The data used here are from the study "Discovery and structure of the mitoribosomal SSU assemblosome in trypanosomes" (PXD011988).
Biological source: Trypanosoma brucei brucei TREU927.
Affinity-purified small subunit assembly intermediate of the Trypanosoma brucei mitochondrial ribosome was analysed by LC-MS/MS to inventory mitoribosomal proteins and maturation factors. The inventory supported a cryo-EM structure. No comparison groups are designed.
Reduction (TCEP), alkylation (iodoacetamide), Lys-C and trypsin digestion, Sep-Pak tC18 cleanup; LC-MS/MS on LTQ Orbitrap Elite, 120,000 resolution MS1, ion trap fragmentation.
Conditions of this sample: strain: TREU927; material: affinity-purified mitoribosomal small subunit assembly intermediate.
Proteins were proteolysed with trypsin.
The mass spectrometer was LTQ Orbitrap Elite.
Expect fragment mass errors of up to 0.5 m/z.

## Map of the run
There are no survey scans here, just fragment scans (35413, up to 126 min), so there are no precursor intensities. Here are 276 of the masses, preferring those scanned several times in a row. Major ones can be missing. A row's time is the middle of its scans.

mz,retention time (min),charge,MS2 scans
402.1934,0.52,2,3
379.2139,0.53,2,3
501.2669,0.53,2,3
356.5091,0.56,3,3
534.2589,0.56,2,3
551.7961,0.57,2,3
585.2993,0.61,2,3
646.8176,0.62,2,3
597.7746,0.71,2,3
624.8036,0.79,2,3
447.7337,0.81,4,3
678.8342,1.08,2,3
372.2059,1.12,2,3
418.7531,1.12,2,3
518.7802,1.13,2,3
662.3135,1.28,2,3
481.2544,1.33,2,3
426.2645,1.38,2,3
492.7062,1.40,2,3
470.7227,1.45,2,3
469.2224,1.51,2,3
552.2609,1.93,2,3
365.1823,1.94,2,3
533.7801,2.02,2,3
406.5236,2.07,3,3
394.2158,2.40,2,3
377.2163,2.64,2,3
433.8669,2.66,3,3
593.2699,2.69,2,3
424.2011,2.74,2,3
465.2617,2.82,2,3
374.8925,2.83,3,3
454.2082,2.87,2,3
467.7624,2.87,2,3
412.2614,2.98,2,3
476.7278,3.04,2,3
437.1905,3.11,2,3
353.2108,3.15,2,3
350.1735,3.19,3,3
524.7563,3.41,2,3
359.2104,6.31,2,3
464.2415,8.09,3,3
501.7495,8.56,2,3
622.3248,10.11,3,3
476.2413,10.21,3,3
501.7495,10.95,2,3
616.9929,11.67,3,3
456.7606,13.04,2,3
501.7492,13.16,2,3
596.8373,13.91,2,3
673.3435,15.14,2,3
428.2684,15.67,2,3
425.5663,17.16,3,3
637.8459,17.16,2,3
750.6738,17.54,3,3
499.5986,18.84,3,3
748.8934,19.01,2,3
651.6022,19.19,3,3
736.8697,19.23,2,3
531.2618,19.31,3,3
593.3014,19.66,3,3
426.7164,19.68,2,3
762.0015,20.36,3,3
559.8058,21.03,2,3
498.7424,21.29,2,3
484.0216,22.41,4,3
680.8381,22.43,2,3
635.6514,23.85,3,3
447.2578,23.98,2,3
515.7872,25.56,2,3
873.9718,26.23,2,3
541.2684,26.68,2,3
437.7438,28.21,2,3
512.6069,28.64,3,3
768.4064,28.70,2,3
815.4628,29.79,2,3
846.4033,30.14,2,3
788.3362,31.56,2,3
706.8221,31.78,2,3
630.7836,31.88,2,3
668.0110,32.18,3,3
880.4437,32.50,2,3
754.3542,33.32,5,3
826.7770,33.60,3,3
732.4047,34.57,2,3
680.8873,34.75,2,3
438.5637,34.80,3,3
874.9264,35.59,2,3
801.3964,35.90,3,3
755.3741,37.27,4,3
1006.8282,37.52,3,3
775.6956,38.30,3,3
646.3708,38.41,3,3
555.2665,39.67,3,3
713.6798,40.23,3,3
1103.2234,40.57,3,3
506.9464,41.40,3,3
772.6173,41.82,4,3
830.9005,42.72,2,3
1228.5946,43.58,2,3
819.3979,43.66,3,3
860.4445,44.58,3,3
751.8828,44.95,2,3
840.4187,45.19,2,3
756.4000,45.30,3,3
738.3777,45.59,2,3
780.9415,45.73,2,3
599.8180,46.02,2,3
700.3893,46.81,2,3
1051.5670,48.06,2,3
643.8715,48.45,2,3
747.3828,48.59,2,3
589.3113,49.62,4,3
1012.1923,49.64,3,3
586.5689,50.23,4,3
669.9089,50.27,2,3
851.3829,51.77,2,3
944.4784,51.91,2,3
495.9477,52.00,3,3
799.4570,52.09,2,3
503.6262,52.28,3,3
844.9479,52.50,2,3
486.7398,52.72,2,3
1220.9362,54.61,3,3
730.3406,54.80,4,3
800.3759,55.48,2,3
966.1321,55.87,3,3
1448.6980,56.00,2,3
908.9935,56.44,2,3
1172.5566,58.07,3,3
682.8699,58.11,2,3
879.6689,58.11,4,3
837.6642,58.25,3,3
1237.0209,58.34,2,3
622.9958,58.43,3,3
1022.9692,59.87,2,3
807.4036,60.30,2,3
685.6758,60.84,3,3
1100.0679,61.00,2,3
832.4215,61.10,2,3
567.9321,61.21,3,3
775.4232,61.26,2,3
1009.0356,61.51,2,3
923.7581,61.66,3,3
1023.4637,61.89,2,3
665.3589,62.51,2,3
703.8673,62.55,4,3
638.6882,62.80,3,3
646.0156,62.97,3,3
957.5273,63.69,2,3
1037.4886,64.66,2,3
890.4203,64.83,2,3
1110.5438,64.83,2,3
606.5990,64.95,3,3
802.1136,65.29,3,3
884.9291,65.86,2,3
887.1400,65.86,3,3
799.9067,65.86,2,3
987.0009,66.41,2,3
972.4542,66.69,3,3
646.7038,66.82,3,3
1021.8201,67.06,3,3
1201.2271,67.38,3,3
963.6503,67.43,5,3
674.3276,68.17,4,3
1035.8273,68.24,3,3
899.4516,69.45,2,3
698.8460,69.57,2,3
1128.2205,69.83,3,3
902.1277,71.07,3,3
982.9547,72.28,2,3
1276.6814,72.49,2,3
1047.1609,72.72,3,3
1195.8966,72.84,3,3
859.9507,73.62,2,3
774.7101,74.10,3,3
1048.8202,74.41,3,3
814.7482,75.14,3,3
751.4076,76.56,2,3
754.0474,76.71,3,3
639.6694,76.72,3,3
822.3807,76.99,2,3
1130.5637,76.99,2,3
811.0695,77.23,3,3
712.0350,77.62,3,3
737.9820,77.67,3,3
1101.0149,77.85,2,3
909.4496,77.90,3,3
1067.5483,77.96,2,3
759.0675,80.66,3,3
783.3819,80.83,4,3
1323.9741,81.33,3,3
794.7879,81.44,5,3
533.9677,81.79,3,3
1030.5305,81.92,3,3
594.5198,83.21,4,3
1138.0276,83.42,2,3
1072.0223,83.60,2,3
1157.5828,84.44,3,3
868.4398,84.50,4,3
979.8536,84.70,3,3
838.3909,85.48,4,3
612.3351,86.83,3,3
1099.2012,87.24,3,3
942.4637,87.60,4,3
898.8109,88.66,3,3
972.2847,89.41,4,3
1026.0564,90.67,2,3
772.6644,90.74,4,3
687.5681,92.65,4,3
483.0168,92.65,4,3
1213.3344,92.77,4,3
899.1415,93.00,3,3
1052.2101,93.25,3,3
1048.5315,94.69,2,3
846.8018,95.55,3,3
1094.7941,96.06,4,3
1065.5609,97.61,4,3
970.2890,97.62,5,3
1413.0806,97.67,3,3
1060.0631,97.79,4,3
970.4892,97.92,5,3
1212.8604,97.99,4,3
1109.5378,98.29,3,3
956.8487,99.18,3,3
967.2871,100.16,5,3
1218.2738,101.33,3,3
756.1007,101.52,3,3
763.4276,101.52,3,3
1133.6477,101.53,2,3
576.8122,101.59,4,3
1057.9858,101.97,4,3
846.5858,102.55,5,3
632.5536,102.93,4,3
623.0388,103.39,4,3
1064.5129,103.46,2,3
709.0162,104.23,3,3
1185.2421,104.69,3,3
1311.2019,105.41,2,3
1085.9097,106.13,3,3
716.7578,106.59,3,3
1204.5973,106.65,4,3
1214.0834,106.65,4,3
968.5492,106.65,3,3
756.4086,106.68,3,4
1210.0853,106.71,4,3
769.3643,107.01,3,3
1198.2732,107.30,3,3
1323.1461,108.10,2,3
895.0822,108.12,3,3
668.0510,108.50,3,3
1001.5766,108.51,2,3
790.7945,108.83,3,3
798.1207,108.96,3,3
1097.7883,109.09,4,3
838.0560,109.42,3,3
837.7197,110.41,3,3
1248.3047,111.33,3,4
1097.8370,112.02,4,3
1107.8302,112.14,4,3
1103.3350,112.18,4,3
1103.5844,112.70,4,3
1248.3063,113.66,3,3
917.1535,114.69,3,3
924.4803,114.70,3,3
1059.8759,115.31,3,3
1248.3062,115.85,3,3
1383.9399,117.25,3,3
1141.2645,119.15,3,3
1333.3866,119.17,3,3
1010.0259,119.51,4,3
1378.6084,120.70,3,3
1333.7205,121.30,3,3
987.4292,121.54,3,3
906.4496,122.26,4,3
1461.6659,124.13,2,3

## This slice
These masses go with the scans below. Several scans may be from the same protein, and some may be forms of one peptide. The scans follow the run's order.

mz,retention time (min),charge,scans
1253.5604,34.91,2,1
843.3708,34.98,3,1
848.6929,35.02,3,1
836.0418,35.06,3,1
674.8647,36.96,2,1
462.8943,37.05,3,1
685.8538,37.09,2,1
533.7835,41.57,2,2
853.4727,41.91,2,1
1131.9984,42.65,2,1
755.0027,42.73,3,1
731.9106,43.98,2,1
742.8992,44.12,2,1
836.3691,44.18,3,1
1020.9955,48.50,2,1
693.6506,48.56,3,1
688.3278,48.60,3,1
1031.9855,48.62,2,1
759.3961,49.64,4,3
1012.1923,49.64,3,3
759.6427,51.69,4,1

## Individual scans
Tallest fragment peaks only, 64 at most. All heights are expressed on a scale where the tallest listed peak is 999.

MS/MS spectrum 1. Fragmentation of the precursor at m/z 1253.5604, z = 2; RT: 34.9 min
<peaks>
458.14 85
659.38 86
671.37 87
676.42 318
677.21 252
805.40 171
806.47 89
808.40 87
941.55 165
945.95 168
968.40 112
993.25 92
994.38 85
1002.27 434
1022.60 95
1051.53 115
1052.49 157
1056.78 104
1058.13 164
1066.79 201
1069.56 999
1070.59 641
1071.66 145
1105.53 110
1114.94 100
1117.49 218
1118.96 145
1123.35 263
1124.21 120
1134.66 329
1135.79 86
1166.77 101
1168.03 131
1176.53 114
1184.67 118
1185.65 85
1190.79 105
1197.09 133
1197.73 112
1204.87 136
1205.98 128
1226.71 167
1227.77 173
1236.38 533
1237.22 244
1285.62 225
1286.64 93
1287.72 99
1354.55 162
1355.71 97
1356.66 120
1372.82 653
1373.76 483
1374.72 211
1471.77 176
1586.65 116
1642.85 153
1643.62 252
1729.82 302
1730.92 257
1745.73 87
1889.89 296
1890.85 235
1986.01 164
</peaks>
Annotated peaks:
y6 676.42
y7 805.40
y8 968.40
y9 1069.56
y10 1184.67
y11 1285.62
y12 1372.82
y13 1471.77
y15 1642.85
y16 1729.82
y17 1889.89
y18++ 1002.27
y19++ 1066.79
b10 1134.66
y6-NH3 659.38
y9-H2O 1051.53
y9-NH3 1052.49
b10-NH3 1117.49
y20++ or b20++ 1123.35
y7 M+1 806.47
y9 M+1 1070.59
b10 M+1 1135.79
y10 M+1 1185.65
y11 M+1 1286.64
y12 M+1 1373.76
y16 M+1 1730.92
y17 M+1 1890.85
Ranking:
1) NFIELC[Carbamidomethyl]SGNVSTDTYESGNRDK [near certain]
Source protein: Peptidyl-prolyl cis-trans isomerase (Tb11.01.1215, Q383Y4)

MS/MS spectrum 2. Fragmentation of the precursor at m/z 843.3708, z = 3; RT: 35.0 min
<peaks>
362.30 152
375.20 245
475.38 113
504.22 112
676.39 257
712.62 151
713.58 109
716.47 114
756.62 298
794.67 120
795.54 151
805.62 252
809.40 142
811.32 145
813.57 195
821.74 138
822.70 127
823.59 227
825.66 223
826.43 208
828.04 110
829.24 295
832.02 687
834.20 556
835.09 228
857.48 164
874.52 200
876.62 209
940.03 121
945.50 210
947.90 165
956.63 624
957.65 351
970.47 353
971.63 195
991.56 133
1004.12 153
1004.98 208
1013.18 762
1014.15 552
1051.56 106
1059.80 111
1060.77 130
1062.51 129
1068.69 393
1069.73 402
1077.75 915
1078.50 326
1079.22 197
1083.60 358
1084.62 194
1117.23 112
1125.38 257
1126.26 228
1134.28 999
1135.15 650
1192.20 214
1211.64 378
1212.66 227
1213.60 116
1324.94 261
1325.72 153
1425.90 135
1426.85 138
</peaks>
Annotated peaks:
y6 676.39
y9 1069.73
y16++ 876.62
y17++ 956.63
y18++ 1013.18
y19++ 1077.75
y20+++ 756.62
b3 375.20
b4 504.22
b17++ 970.47
y9-H2O 1051.56
y7 or y21+++ 805.62
y20++ or b20++ 1134.28
Ranking:
1) NFIELC[Carbamidomethyl]SGNVSTDTYESGNRDK with a sodium ion in place of a proton (+21.982 Da); the site is not settled [toss-up]
Source protein: Peptidyl-prolyl cis-trans isomerase (Tb11.01.1215, Q383Y4), if the peptide is right

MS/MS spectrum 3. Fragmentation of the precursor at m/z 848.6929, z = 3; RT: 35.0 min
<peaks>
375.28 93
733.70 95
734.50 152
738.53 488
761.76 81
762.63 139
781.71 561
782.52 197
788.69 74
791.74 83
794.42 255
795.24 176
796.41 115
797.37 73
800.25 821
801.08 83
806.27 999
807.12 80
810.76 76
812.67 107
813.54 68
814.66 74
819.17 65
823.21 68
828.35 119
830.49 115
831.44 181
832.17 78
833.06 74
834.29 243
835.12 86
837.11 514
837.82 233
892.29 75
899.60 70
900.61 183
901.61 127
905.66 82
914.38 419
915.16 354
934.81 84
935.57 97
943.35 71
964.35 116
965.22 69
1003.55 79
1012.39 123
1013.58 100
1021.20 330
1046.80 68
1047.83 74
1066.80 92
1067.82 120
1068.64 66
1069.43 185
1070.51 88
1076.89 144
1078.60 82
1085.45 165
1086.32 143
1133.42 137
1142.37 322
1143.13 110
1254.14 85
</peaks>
Annotated peaks:
y9 1069.43
y14++ 812.67
y17++ 964.35
y18++ 1021.20
y19++ 1085.45
y21+++ 810.76
b3 375.28
b13++ 738.53
b14++ 788.69
b16++ 934.81
y20++ or b20++ 1142.37
y9 M+1 1070.51
Ranking:
1) NFIELC[Carbamidomethyl]SGNVSTDTYESGNRDK with a calcium ion in place of two protons (+37.947 Da) (unlocalised) [toss-up]
Source protein: Peptidyl-prolyl cis-trans isomerase (Tb11.01.1215, Q383Y4), if the peptide is right

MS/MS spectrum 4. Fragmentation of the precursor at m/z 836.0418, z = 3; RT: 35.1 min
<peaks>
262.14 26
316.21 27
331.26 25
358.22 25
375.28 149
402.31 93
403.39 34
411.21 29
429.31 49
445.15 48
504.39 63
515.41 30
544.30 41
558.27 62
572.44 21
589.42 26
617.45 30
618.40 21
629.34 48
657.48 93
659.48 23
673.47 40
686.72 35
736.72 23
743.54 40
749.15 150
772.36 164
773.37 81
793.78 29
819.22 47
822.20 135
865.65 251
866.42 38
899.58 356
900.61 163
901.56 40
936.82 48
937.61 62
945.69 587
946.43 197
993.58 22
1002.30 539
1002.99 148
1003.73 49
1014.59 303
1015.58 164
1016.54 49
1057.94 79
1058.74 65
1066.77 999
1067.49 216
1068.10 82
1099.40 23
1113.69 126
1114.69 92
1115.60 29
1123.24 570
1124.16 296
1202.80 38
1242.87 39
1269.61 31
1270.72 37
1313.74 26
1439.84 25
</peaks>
Annotated peaks:
y12++ 686.72
y15++ 822.20
y16++ 865.65
y17++ 945.69
y18++ 1002.30
y19++ 1066.77
y20+++ 749.15
b3 375.28
b4 504.39
b5 617.45
b3-NH3 358.22
y20++ or b20++ 1123.24
Ranking:
1) NFIELC[Carbamidomethyl]SGNVSTDTYESGNRDK [near certain]
Source protein: Peptidyl-prolyl cis-trans isomerase (Tb11.01.1215, Q383Y4)

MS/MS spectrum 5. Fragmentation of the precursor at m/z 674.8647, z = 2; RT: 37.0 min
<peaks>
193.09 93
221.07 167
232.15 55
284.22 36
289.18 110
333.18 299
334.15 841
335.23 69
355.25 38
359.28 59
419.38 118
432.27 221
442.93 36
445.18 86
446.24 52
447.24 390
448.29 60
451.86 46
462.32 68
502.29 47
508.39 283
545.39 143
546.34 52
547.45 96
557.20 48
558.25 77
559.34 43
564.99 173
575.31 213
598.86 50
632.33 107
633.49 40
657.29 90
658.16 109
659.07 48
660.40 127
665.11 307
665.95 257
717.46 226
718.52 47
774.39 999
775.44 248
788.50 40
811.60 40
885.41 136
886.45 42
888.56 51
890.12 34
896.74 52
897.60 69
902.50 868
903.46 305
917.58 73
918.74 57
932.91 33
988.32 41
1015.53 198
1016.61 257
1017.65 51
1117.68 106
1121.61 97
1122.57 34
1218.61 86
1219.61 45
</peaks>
Annotated peaks:
y2 232.15
y3 333.18
y4 432.27
y5 545.39
y6 660.40
y7 717.46
y7++ 359.28
y8 774.39
y9 902.50
y9++ 451.86
y10 1015.53
y10++ 508.39
y11++ 564.99
b2 221.07
b3 334.15
b4 447.24
b5 575.31
b6 632.33
b9 917.58
b10 1016.61
b11 1117.68
y9-NH3 885.41
b5-H2O 557.20
b5-NH3 558.25
a2 193.09
b4 M+1 448.29
y5 M+1 546.34
b6 M+1 633.49
y7 M+1 718.52
y8 M+1 775.44
y9-NH3 M+1 886.45
y9 M+1 903.46
b10 M+1 1017.65
Ranking:
1) GYLIQGGDIVTGR [near certain]
Source protein: Peptidyl-prolyl cis-trans isomerase (Tb11.01.1215, Q383Y4)

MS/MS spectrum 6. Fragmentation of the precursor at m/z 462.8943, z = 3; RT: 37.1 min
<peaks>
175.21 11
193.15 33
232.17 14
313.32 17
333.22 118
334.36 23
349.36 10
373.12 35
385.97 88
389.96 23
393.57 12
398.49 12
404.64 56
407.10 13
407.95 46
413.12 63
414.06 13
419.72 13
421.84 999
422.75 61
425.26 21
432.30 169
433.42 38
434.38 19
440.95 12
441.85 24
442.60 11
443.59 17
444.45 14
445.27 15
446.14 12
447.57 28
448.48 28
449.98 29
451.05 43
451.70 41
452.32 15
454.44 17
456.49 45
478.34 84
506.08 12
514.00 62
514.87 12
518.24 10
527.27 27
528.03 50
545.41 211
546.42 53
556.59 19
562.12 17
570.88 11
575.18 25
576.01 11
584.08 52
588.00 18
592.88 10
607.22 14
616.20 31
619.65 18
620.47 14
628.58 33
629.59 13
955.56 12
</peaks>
Relative to scan 5, this peptide measures about 37.95 Da heavier. Shared peaks include scan 5's y3, y4 and y5. Moved by the same mass, divided by the ion's charge: that scan's y11++ to 584.08.
Annotated peaks:
y3 333.22
y4 432.30
y5 545.41
y11++ 584.08
b8++ 421.84
b9++ 478.34
a2 193.15
y4 M+1 433.42
y5 M+1 546.42
Ranking:
1) GYLIQGGDIVTGR with a calcium ion in place of two protons (+37.947 Da) (unlocalised) [very likely]
Source protein: Peptidyl-prolyl cis-trans isomerase (Tb11.01.1215, Q383Y4)

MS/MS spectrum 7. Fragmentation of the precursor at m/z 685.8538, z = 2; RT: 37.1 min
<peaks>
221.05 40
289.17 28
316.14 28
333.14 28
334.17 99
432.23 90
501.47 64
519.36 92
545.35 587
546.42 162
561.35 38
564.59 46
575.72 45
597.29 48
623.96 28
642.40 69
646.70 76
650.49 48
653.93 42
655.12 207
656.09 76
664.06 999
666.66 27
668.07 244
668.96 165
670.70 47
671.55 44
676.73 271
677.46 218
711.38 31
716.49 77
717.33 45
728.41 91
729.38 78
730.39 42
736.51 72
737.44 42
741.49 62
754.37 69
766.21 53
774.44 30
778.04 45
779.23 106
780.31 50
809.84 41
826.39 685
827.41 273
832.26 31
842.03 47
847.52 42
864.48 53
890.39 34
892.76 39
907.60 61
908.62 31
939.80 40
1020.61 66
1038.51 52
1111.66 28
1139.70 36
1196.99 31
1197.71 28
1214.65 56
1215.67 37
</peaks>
Annotated peaks: no assignments
Ranking: no reliable match

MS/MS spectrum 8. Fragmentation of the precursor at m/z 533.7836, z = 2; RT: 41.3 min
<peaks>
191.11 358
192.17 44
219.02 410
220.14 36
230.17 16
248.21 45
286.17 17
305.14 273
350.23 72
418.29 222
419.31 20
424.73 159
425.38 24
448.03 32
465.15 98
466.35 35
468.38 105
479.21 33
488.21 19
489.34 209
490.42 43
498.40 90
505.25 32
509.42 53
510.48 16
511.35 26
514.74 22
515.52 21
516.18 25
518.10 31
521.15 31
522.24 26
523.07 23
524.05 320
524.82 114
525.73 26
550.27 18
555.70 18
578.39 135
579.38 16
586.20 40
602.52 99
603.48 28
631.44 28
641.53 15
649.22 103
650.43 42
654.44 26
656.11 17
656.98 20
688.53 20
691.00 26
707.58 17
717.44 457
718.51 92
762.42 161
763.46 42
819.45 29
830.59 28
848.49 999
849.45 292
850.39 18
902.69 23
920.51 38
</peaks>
Annotated peaks:
y2 248.21
y3 305.14
y4 418.29
y5 489.34
y6 602.52
y7 717.44
y8 848.49
y8++ 424.73
y9++ 498.40
b2 219.02
b3 350.23
b4 465.15
b5 578.39
b6 649.22
b7 762.42
b8 819.45
b9 920.51
b6-H2O 631.44
a2 191.11
y4 M+1 419.31
b4 M+1 466.35
y5 M+1 490.42
b5 M+1 579.38
y6 M+1 603.48
y7 M+1 718.51
b7 M+1 763.46
y8 M+1 849.45
Ranking:
1) AFMDIAIGTK [near certain]
Source protein: Peptidyl-prolyl cis-trans isomerase (Tb11.01.1215, Q383Y4)

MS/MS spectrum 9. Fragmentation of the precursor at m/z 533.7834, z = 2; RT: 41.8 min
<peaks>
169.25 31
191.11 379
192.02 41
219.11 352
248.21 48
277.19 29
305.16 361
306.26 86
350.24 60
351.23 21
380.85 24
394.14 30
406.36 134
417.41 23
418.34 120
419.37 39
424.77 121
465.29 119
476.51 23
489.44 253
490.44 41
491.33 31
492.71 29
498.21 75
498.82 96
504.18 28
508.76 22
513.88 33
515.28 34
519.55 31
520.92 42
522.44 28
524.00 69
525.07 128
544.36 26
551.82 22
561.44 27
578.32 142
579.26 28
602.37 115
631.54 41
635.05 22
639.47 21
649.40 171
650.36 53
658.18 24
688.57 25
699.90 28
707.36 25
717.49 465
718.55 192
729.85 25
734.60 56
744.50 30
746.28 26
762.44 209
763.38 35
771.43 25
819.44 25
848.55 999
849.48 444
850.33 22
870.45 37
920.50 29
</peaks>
The same precursor as scan 8. The peaks in common include that scan's y2, y3, y4, y5, y6, y7, y8 and y8++.
Annotated peaks:
y2 248.21
y3 305.16
y4 418.34
y5 489.44
y6 602.37
y7 717.49
y8 848.55
y8++ 424.77
b2 219.11
b3 350.24
b4 465.29
b5 578.32
b6 649.40
b7 762.44
b8 819.44
b9 920.50
b7-H2O 744.50
a2 191.11
prec-H2O++ 525.07
y4 M+1 419.37
y5 M+1 490.44
b5 M+1 579.26
b6 M+1 650.36
y7 M+1 718.55
b7 M+1 763.38
y8 M+1 849.48
Ranking:
1) AFMDIAIGTK [near certain]
Source protein: Peptidyl-prolyl cis-trans isomerase (Tb11.01.1215, Q383Y4)

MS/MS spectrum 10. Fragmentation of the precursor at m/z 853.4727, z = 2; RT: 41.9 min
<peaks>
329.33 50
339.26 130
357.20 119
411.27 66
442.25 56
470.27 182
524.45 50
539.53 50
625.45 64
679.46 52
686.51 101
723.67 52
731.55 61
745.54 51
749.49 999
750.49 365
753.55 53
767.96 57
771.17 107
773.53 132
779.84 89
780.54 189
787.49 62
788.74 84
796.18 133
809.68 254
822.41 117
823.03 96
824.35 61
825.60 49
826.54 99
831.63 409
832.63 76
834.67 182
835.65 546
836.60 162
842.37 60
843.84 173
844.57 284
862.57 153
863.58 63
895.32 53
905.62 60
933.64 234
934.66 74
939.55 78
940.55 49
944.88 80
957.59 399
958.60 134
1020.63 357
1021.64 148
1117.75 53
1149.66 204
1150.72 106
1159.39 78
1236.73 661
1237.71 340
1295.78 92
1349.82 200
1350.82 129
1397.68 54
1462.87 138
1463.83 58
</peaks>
Annotated peaks:
y3 411.27
y4 524.45
y6 749.49
y7 862.57
y8 933.64
y9 1020.63
y10 1149.66
y11 1236.73
y12 1349.82
y13 1462.87
y14++ 796.18
b3 357.20
b4 470.27
b6 686.51
b7 773.53
b9 957.59
b12 1295.78
b14++ 780.54
y6-H2O 731.55
b3-H2O 339.26
b5-H2O 539.53
b8-H2O 826.54
b9-H2O 939.55
a3 329.33
a4 442.25
a7 745.54
y6 M+1 750.49
y7 M+1 863.58
y8 M+1 934.66
b9 M+1 958.60
y9 M+1 1021.64
y10 M+1 1150.72
y11 M+1 1237.71
y12 M+1 1350.82
y13 M+1 1463.83
Ranking:
1) DKLISESALPQLTYK [near certain]
Source protein: Peptidyl-prolyl cis-trans isomerase (Tb11.01.1215, Q383Y4)

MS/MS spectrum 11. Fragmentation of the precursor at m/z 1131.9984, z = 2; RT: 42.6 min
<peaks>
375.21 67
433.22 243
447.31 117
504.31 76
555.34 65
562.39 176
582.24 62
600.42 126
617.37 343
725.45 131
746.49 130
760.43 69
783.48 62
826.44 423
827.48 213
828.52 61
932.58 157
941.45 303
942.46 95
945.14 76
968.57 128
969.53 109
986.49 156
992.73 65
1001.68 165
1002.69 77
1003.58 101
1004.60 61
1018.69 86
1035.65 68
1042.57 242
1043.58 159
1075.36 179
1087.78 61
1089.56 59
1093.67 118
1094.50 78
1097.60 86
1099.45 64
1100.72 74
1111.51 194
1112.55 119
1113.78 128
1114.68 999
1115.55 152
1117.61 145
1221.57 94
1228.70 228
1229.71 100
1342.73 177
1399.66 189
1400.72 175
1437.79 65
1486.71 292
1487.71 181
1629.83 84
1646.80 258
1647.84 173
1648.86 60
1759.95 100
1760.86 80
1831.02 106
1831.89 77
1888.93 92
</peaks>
Against scan 4, the neutral mass is about 243.12 Da lighter. The peaks in common include scan 4's b3, b4 and b5. Shifted by that mass, divided by the ion's charge: that scan's y19++ to 945.14 (y17++ here).
Annotated peaks:
y4 433.22
y5 562.39
y6 725.45
y7 826.44
y8 941.45
y9 1042.57
y11 1228.70
y12 1342.73
y13 1399.66
y14 1486.71
y15 1646.80
y16 1759.95
y17 1888.93
y17++ 945.14
y18++ 1001.68
y19++ 1075.36
b3 375.21
b4 504.31
b5 617.37
b9 1035.65
b11 1221.57
b13 1437.79
b16 1831.02
y10-H2O 1111.51
y18-H2O++ 992.73
b5-NH3 600.42
b6-NH3 760.43
b10-NH3 1117.61
y7 M+1 827.48
y8 M+1 942.46
y9 M+1 1043.58
y11 M+1 1229.71
y13 M+1 1400.72
y14 M+1 1487.71
y15 M+1 1647.84
y16 M+1 1760.86
b16 M+1 1831.89
Ranking:
1) NFIELC[Carbamidomethyl]SGNVSTDTYESGNR [near certain]
Source protein: Peptidyl-prolyl cis-trans isomerase (Tb11.01.1215, Q383Y4)

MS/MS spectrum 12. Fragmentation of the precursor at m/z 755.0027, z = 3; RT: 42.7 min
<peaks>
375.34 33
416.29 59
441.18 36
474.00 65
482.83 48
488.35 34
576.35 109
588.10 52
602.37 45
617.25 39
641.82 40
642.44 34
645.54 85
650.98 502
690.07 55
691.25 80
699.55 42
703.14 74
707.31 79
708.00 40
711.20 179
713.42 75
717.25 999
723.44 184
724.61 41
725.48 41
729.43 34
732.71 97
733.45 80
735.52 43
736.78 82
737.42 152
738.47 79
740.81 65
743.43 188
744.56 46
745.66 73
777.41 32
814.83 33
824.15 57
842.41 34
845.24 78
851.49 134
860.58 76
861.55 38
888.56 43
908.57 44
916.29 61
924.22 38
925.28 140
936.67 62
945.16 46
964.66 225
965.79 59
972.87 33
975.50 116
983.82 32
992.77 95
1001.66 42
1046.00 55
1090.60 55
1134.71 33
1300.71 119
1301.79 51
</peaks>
The same neutral mass as scan 11, in a different charge state and at about the same time. The peaks in common include that scan's b3, b5, y6 and y18++.
Annotated peaks:
y6 725.48
y18++ 1001.66
b3 375.34
b5 617.25
b6 777.41
b10 1134.71
b15++ 851.49
y6-H2O 707.31
y13-H2O++ 691.25
y18-H2O++ or y18-NH3++ 992.77
Ranking:
1) NFIELC[Carbamidomethyl]SGNVSTDTYESGNR [very likely]
Source protein: Peptidyl-prolyl cis-trans isomerase (Tb11.01.1215, Q383Y4)

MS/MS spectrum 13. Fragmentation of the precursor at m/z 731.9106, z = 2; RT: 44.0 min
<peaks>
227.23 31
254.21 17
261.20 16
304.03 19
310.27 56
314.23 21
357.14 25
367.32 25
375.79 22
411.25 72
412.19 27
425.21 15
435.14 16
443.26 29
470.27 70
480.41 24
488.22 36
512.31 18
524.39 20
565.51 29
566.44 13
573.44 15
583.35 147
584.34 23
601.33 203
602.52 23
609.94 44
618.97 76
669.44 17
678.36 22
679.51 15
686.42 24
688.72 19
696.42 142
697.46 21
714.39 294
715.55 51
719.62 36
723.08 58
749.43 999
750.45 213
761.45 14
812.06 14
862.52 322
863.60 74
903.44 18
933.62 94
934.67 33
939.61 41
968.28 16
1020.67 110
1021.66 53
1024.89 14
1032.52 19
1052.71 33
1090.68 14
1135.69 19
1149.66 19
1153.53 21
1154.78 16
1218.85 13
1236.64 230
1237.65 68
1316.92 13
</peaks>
Compared with scan 10, this peptide measures about 243.12 Da lighter. Shared peaks include that scan's y3, y6, y7, y8, y9 and y11. Shifted by that mass: scan 10's b4 to 227.23 (b2 here), b6 to 443.26 (b4 here), b9 to 714.39 (b7 here), b12 to 1052.71 (b10 here).
Annotated peaks:
y2 310.27
y3 411.25
y6 749.43
y7 862.52
y8 933.62
y9 1020.67
y11 1236.64
y11++ 618.97
b2 227.23
b3 314.23
b4 443.26
b6 601.33
b7 714.39
b9 939.61
b10 1052.71
b11 1153.53
y11-H2O++ 609.94
b5-H2O 512.31
b6-H2O 583.35
b7-H2O 696.42
b11-H2O 1135.69
a7 686.42
prec-H2O++ 723.08
y3 M+1 412.19
b6 M+1 602.52
b7-H2O M+1 697.46
b7 M+1 715.55
y6 M+1 750.45
y7 M+1 863.60
y8 M+1 934.67
y9 M+1 1021.66
y11 M+1 1237.65
Ranking:
1) LISESALPQLTYK [near certain]
Source protein: Peptidyl-prolyl cis-trans isomerase (Tb11.01.1215, Q383Y4)

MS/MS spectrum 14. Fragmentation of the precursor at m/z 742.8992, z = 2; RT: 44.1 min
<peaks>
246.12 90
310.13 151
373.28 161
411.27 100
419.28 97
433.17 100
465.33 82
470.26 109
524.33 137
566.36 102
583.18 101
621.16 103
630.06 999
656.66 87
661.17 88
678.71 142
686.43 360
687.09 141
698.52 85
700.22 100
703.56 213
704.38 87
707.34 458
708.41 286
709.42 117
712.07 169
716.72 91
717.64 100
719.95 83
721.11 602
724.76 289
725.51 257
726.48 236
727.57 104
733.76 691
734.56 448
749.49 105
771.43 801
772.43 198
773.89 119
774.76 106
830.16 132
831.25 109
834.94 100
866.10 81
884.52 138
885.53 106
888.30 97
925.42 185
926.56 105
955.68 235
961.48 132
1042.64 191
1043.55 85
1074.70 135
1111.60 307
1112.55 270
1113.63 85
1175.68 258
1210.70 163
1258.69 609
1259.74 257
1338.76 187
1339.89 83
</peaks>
Annotated peaks: no assignments
Ranking: not identified

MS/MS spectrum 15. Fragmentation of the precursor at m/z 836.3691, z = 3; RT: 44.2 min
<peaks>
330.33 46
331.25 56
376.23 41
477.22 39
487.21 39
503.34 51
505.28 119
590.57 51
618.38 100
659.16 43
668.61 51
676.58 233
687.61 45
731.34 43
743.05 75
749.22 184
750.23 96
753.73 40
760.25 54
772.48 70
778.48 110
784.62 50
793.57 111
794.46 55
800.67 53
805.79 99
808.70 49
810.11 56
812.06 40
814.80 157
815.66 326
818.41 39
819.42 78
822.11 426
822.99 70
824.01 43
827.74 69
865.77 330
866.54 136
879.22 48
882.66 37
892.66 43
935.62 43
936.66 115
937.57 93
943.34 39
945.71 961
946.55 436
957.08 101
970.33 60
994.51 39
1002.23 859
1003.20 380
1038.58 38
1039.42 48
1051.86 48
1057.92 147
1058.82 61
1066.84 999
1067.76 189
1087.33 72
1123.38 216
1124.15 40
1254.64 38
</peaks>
Against scan 1, the neutral mass is about 0.98 Da heavier. The peaks in common include that scan's y6, y7, y18++ and y19++.
Annotated peaks:
y6 676.58
y7 805.79
y14++ 793.57
y15++ 822.11
y16++ 865.77
y17++ 945.71
y18++ 1002.23
y19++ 1066.84
y20++ 1123.38
y20+++ 749.22
b3 376.23
b4 505.28
b5 618.38
b6 778.48
y17-H2O++ 936.66
y19-H2O++ or y19-NH3++ 1057.92
Ranking:
1) N[Deamidated]FIELC[Carbamidomethyl]SGNVSTDTYESGNRDK [toss-up]
2) NFIELC[Carbamidomethyl]SGN[Deamidated]VSTDTYESGNRDK [long shot]
3) NFIELC[Carbamidomethyl]SGNVSTDTYESGN[Deamidated]RDK [long shot]
Source protein: Peptidyl-prolyl cis-trans isomerase (Tb11.01.1215, Q383Y4), if the peptide is right

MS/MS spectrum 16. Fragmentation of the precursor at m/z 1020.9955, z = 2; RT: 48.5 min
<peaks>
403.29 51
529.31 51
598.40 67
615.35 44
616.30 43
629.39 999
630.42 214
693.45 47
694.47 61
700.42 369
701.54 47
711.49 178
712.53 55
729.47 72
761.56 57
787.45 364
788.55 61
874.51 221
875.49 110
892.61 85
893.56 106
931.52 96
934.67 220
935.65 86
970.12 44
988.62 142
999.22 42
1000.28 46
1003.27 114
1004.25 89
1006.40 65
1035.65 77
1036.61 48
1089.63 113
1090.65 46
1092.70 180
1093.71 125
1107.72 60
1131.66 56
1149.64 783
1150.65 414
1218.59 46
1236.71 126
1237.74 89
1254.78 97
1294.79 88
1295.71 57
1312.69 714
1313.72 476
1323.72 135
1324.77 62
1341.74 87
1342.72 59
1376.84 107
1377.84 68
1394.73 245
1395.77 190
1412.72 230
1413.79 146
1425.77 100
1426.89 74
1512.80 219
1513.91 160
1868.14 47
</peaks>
Annotated peaks:
y3 403.29
y5 629.39
y6 700.42
y7 787.45
y8 934.67
y9 1035.65
y10 1092.70
y11 1149.64
y12 1312.69
y13 1425.77
y14 1512.80
b5 529.31
b7 729.47
b8 892.61
b10 1006.40
b11 1107.72
b12 1254.78
b13 1341.74
b14 1412.72
y11-H2O 1131.66
b6-H2O 598.40
b7-H2O 711.49
b8-H2O 874.51
b9-H2O 931.52
b10-H2O 988.62
b11-H2O 1089.63
b12-H2O 1236.71
b13-H2O 1323.72
b14-H2O 1394.73
y5 M+1 630.42
y7 M+1 788.55
y8 M+1 935.65
y9 M+1 1036.61
y10 M+1 1093.71
y11 M+1 1150.65
b12-H2O M+1 1237.74
y12 M+1 1313.72
b13 M+1 1342.72
b14-H2O M+1 1395.77
b14 M+1 1413.79
y13 M+1 1426.89
y14 M+1 1513.91
Ranking:
1) GTEQLSIYGGTFSAPEEVR [near certain]
Source protein: Peptidyl-prolyl cis-trans isomerase (Tb11.01.1215, Q383Y4)

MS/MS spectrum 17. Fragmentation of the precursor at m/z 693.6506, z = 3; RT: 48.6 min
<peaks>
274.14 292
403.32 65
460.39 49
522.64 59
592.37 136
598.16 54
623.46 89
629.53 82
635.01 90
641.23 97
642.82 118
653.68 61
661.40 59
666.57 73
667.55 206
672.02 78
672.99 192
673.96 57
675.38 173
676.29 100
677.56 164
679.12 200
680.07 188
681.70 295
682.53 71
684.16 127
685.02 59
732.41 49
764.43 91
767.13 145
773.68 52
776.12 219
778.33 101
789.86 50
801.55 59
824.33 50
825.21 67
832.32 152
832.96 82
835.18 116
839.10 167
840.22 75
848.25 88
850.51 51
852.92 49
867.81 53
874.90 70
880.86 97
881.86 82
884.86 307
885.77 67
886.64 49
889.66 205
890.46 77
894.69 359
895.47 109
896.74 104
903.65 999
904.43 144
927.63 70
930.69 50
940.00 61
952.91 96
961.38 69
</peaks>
Annotated peaks:
y2 274.14
y3 403.32
y7 825.21
y13++ 732.41
y14++ 776.12
y15++ 832.32
y16++ 896.74
b16++ 839.10
b17++ 903.65
b18++ 952.91
b17-H2O++ 894.69
Ranking:
1) GTEQLSIYGGTFSAPEEVR and a calcium ion in place of two protons (+37.947 Da), position not fixed by the fragments [very likely]
Source protein: Peptidyl-prolyl cis-trans isomerase (Tb11.01.1215, Q383Y4)

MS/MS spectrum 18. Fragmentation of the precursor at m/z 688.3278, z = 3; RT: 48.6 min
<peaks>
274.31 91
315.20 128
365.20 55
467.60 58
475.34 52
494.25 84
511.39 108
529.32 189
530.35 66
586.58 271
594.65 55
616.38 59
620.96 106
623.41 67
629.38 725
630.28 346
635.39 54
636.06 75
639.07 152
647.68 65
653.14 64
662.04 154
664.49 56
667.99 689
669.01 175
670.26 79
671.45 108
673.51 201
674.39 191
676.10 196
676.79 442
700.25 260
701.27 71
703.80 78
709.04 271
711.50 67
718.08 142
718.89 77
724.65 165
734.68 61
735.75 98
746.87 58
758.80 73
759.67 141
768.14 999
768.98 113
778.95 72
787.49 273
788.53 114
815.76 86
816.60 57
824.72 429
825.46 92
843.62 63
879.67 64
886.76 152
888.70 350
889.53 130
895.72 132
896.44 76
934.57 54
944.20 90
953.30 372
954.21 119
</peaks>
Annotated peaks: no assignments
Ranking: no reliable match

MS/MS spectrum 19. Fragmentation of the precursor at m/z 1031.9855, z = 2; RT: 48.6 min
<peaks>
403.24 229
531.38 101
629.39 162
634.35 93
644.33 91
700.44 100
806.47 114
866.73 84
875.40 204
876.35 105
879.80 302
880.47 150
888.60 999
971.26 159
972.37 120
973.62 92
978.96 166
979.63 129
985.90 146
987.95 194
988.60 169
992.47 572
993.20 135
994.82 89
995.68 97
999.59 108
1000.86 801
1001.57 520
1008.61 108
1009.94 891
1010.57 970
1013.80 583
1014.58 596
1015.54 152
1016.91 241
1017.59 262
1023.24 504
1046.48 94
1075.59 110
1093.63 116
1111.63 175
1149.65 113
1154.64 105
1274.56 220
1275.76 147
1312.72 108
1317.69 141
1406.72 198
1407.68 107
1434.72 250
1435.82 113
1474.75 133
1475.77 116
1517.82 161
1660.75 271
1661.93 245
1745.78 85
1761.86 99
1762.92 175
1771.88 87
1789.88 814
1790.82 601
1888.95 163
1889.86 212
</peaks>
Annotated peaks: no assignments
Ranking: no peptide assigned

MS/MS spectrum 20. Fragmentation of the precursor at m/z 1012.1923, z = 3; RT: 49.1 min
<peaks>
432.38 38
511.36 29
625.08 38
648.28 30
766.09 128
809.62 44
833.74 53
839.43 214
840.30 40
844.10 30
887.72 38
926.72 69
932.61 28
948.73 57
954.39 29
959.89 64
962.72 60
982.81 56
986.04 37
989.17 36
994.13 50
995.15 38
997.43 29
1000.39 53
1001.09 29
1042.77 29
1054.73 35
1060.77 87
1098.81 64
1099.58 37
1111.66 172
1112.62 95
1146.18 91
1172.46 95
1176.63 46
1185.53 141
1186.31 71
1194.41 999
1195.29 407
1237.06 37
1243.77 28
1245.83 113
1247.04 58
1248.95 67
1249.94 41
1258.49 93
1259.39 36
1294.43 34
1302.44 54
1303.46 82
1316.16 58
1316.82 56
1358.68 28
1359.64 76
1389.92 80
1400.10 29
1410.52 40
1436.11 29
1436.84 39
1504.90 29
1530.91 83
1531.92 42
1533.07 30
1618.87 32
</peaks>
Annotated peaks:
y4 432.38
y9 1054.73
y10 1111.66
y14 1530.91
y14++ 766.09
y15++ 809.62
y21++ 1060.77
y24++ 1194.41
y25++ 1258.49
b6 648.28
b13 1243.77
b16 1504.90
b20++ 962.72
b23++ 1098.81
b25++ 1245.83
b27++ 1358.68
y7 or y25+++ 839.43
b24++ or b12 1172.46
y24-H2O++ or y24-NH3++ 1185.53
y10 M+1 1112.62
y14 M+1 1531.92
Ranking:
1) ASVFDKPGLVGTASSSPNAHGSQFFILTAK [near certain]
Source protein: Peptidyl-prolyl cis-trans isomerase (Tb11.01.1215, Q383Y4)

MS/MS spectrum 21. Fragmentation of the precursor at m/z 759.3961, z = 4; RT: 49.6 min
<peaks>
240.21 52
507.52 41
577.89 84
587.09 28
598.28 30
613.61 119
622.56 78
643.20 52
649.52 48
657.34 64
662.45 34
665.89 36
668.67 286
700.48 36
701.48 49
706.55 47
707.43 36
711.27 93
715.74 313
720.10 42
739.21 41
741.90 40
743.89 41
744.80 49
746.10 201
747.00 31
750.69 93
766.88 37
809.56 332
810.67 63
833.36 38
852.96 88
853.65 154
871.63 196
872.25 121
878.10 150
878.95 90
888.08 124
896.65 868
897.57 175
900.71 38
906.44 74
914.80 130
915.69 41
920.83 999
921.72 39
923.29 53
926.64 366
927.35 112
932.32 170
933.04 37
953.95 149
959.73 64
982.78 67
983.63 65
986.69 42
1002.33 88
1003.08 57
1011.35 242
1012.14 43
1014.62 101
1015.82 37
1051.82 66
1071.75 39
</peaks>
Annotated peaks:
y15++ 809.56
y16++ 852.96
y17++ 896.65
y18++ 932.32
y20++ 1011.35
y27+++ 926.64
b10 1014.62
b11 1071.75
b14++ 665.89
b3-H2O 240.21
Ranking:
1) ASVFDKPGLVGTASSSPNAHGSQFFILTAK [very likely]
Source protein: Peptidyl-prolyl cis-trans isomerase (Tb11.01.1215, Q383Y4)

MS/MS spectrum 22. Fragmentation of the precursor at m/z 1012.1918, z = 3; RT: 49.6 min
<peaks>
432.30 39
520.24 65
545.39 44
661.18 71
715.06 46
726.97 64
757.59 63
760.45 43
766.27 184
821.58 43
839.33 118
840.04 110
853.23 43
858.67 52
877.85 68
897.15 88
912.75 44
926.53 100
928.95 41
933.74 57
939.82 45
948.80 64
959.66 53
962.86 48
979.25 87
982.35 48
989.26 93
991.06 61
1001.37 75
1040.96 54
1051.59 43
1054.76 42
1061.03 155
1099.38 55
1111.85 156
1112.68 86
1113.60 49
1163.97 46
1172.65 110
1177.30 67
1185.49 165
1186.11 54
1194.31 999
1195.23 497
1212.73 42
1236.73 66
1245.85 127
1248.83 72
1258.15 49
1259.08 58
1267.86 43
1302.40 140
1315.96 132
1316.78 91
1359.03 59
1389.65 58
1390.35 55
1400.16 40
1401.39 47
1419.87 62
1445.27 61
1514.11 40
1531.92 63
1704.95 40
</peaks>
The same precursor as scan 20. Shared peaks include that scan's b25++, y4, y10, y14++, y21++, y24++ and y25++.
Annotated peaks:
y4 432.30
y5 545.39
y10 1111.85
y11 1248.83
y14++ 766.27
y16 1704.95
y16++ 853.23
y21++ 1061.03
y24++ 1194.31
y25++ 1258.15
y26++ 1315.96
y27+++ 926.53
b5 520.24
b12 1172.65
b18++ 858.67
b21++ 991.06
b25++ 1245.85
b26++ 1302.40
y7-H2O 821.58
y7 or y25+++ 839.33
y24-H2O++ or y24-NH3++ 1185.49
y10 M+1 1112.68
Ranking:
1) ASVFDKPGLVGTASSSPNAHGSQFFILTAK [near certain]
Source protein: Peptidyl-prolyl cis-trans isomerase (Tb11.01.1215, Q383Y4)

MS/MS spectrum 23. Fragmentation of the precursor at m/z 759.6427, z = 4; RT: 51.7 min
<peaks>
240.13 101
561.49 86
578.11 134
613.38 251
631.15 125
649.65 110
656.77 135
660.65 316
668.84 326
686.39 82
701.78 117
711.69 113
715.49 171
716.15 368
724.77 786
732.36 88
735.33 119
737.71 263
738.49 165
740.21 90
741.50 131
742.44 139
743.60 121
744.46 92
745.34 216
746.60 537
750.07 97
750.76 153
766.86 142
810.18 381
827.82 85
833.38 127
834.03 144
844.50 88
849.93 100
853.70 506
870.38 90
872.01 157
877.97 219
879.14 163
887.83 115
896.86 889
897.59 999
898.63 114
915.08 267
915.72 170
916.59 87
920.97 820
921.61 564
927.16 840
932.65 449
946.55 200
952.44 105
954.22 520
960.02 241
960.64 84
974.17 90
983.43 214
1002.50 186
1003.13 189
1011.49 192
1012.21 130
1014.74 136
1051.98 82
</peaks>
Relative to scan 21, this peptide measures about 0.99 Da heavier. The peaks in common include that scan's b10, y17++, y18++ and y20++.
Annotated peaks:
y12++ 660.65
y15++ 810.18
y16++ 853.70
y17++ 896.86
y18++ 932.65
y20++ 1011.49
y27+++ 927.16
b7 745.34
b10 1014.74
b3-H2O 240.13
Ranking:
1) ASVFDKPGLVGTASSSPN[Deamidated]AHGSQFFILTAK [toss-up]
2) ASVFDKPGLVGTASSSPNAHGSQ[Deamidated]FFILTAK [long shot]
Source protein: Peptidyl-prolyl cis-trans isomerase (Tb11.01.1215, Q383Y4)

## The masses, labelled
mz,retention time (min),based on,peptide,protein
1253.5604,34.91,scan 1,NFIELC[Carbamidomethyl]SGNVSTDTYESGNRDK,Peptidyl-prolyl cis-trans isomerase (Q383Y4)
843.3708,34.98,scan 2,NFIELC[Carbamidomethyl]SGNVSTDTYESGNRDK with a sodium ion in place of a proton (+21.982 Da) (unlocalised) (only a guess),"Peptidyl-prolyl cis-trans isomerase (Q383Y4), if the peptide is right"
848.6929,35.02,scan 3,"NFIELC[Carbamidomethyl]SGNVSTDTYESGNRDK and a calcium ion in place of two protons (+37.947 Da), position not fixed by the fragments (only a guess)","Peptidyl-prolyl cis-trans isomerase (Q383Y4), if the peptide is right"
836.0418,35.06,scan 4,NFIELC[Carbamidomethyl]SGNVSTDTYESGNRDK,Peptidyl-prolyl cis-trans isomerase (Q383Y4)
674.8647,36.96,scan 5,GYLIQGGDIVTGR,Peptidyl-prolyl cis-trans isomerase (Q383Y4)
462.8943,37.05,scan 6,"GYLIQGGDIVTGR, carrying a calcium ion in place of two protons (+37.947 Da) at an undetermined site",Peptidyl-prolyl cis-trans isomerase (Q383Y4)
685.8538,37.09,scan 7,unassigned,-
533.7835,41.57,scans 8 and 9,AFMDIAIGTK,Peptidyl-prolyl cis-trans isomerase (Q383Y4)
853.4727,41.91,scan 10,DKLISESALPQLTYK,Peptidyl-prolyl cis-trans isomerase (Q383Y4)
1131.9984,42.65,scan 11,NFIELC[Carbamidomethyl]SGNVSTDTYESGNR,Peptidyl-prolyl cis-trans isomerase (Q383Y4)
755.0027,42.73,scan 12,NFIELC[Carbamidomethyl]SGNVSTDTYESGNR,Peptidyl-prolyl cis-trans isomerase (Q383Y4)
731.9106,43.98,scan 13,LISESALPQLTYK,Peptidyl-prolyl cis-trans isomerase (Q383Y4)
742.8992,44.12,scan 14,unassigned,-
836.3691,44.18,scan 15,N[Deamidated]FIELC[Carbamidomethyl]SGNVSTDTYESGNRDK (uncertain),"Peptidyl-prolyl cis-trans isomerase (Q383Y4), if the peptide is right"
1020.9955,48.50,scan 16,GTEQLSIYGGTFSAPEEVR,Peptidyl-prolyl cis-trans isomerase (Q383Y4)
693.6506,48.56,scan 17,"GTEQLSIYGGTFSAPEEVR and a calcium ion in place of two protons (+37.947 Da), position not fixed by the fragments",Peptidyl-prolyl cis-trans isomerase (Q383Y4)
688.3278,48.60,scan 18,unassigned,-
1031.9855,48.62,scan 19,unassigned,-
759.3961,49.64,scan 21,ASVFDKPGLVGTASSSPNAHGSQFFILTAK,Peptidyl-prolyl cis-trans isomerase (Q383Y4)
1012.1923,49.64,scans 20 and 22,ASVFDKPGLVGTASSSPNAHGSQFFILTAK,Peptidyl-prolyl cis-trans isomerase (Q383Y4)
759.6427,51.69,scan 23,ASVFDKPGLVGTASSSPN[Deamidated]AHGSQFFILTAK (site uncertain),Peptidyl-prolyl cis-trans isomerase (Q383Y4)

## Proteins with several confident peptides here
- Scans 1, 4, 5, 6, 8, 9, 10, 11, 12, 13, 16, 17, 20, 21, 22 and 23: 8 peptides of Peptidyl-prolyl cis-trans isomerase (Tb11.01.1215, Q383Y4). These scans cover residues 7-16, 36-70 and 80-141 of its 190 residues. Scans 2, 3 and 15 may belong here too.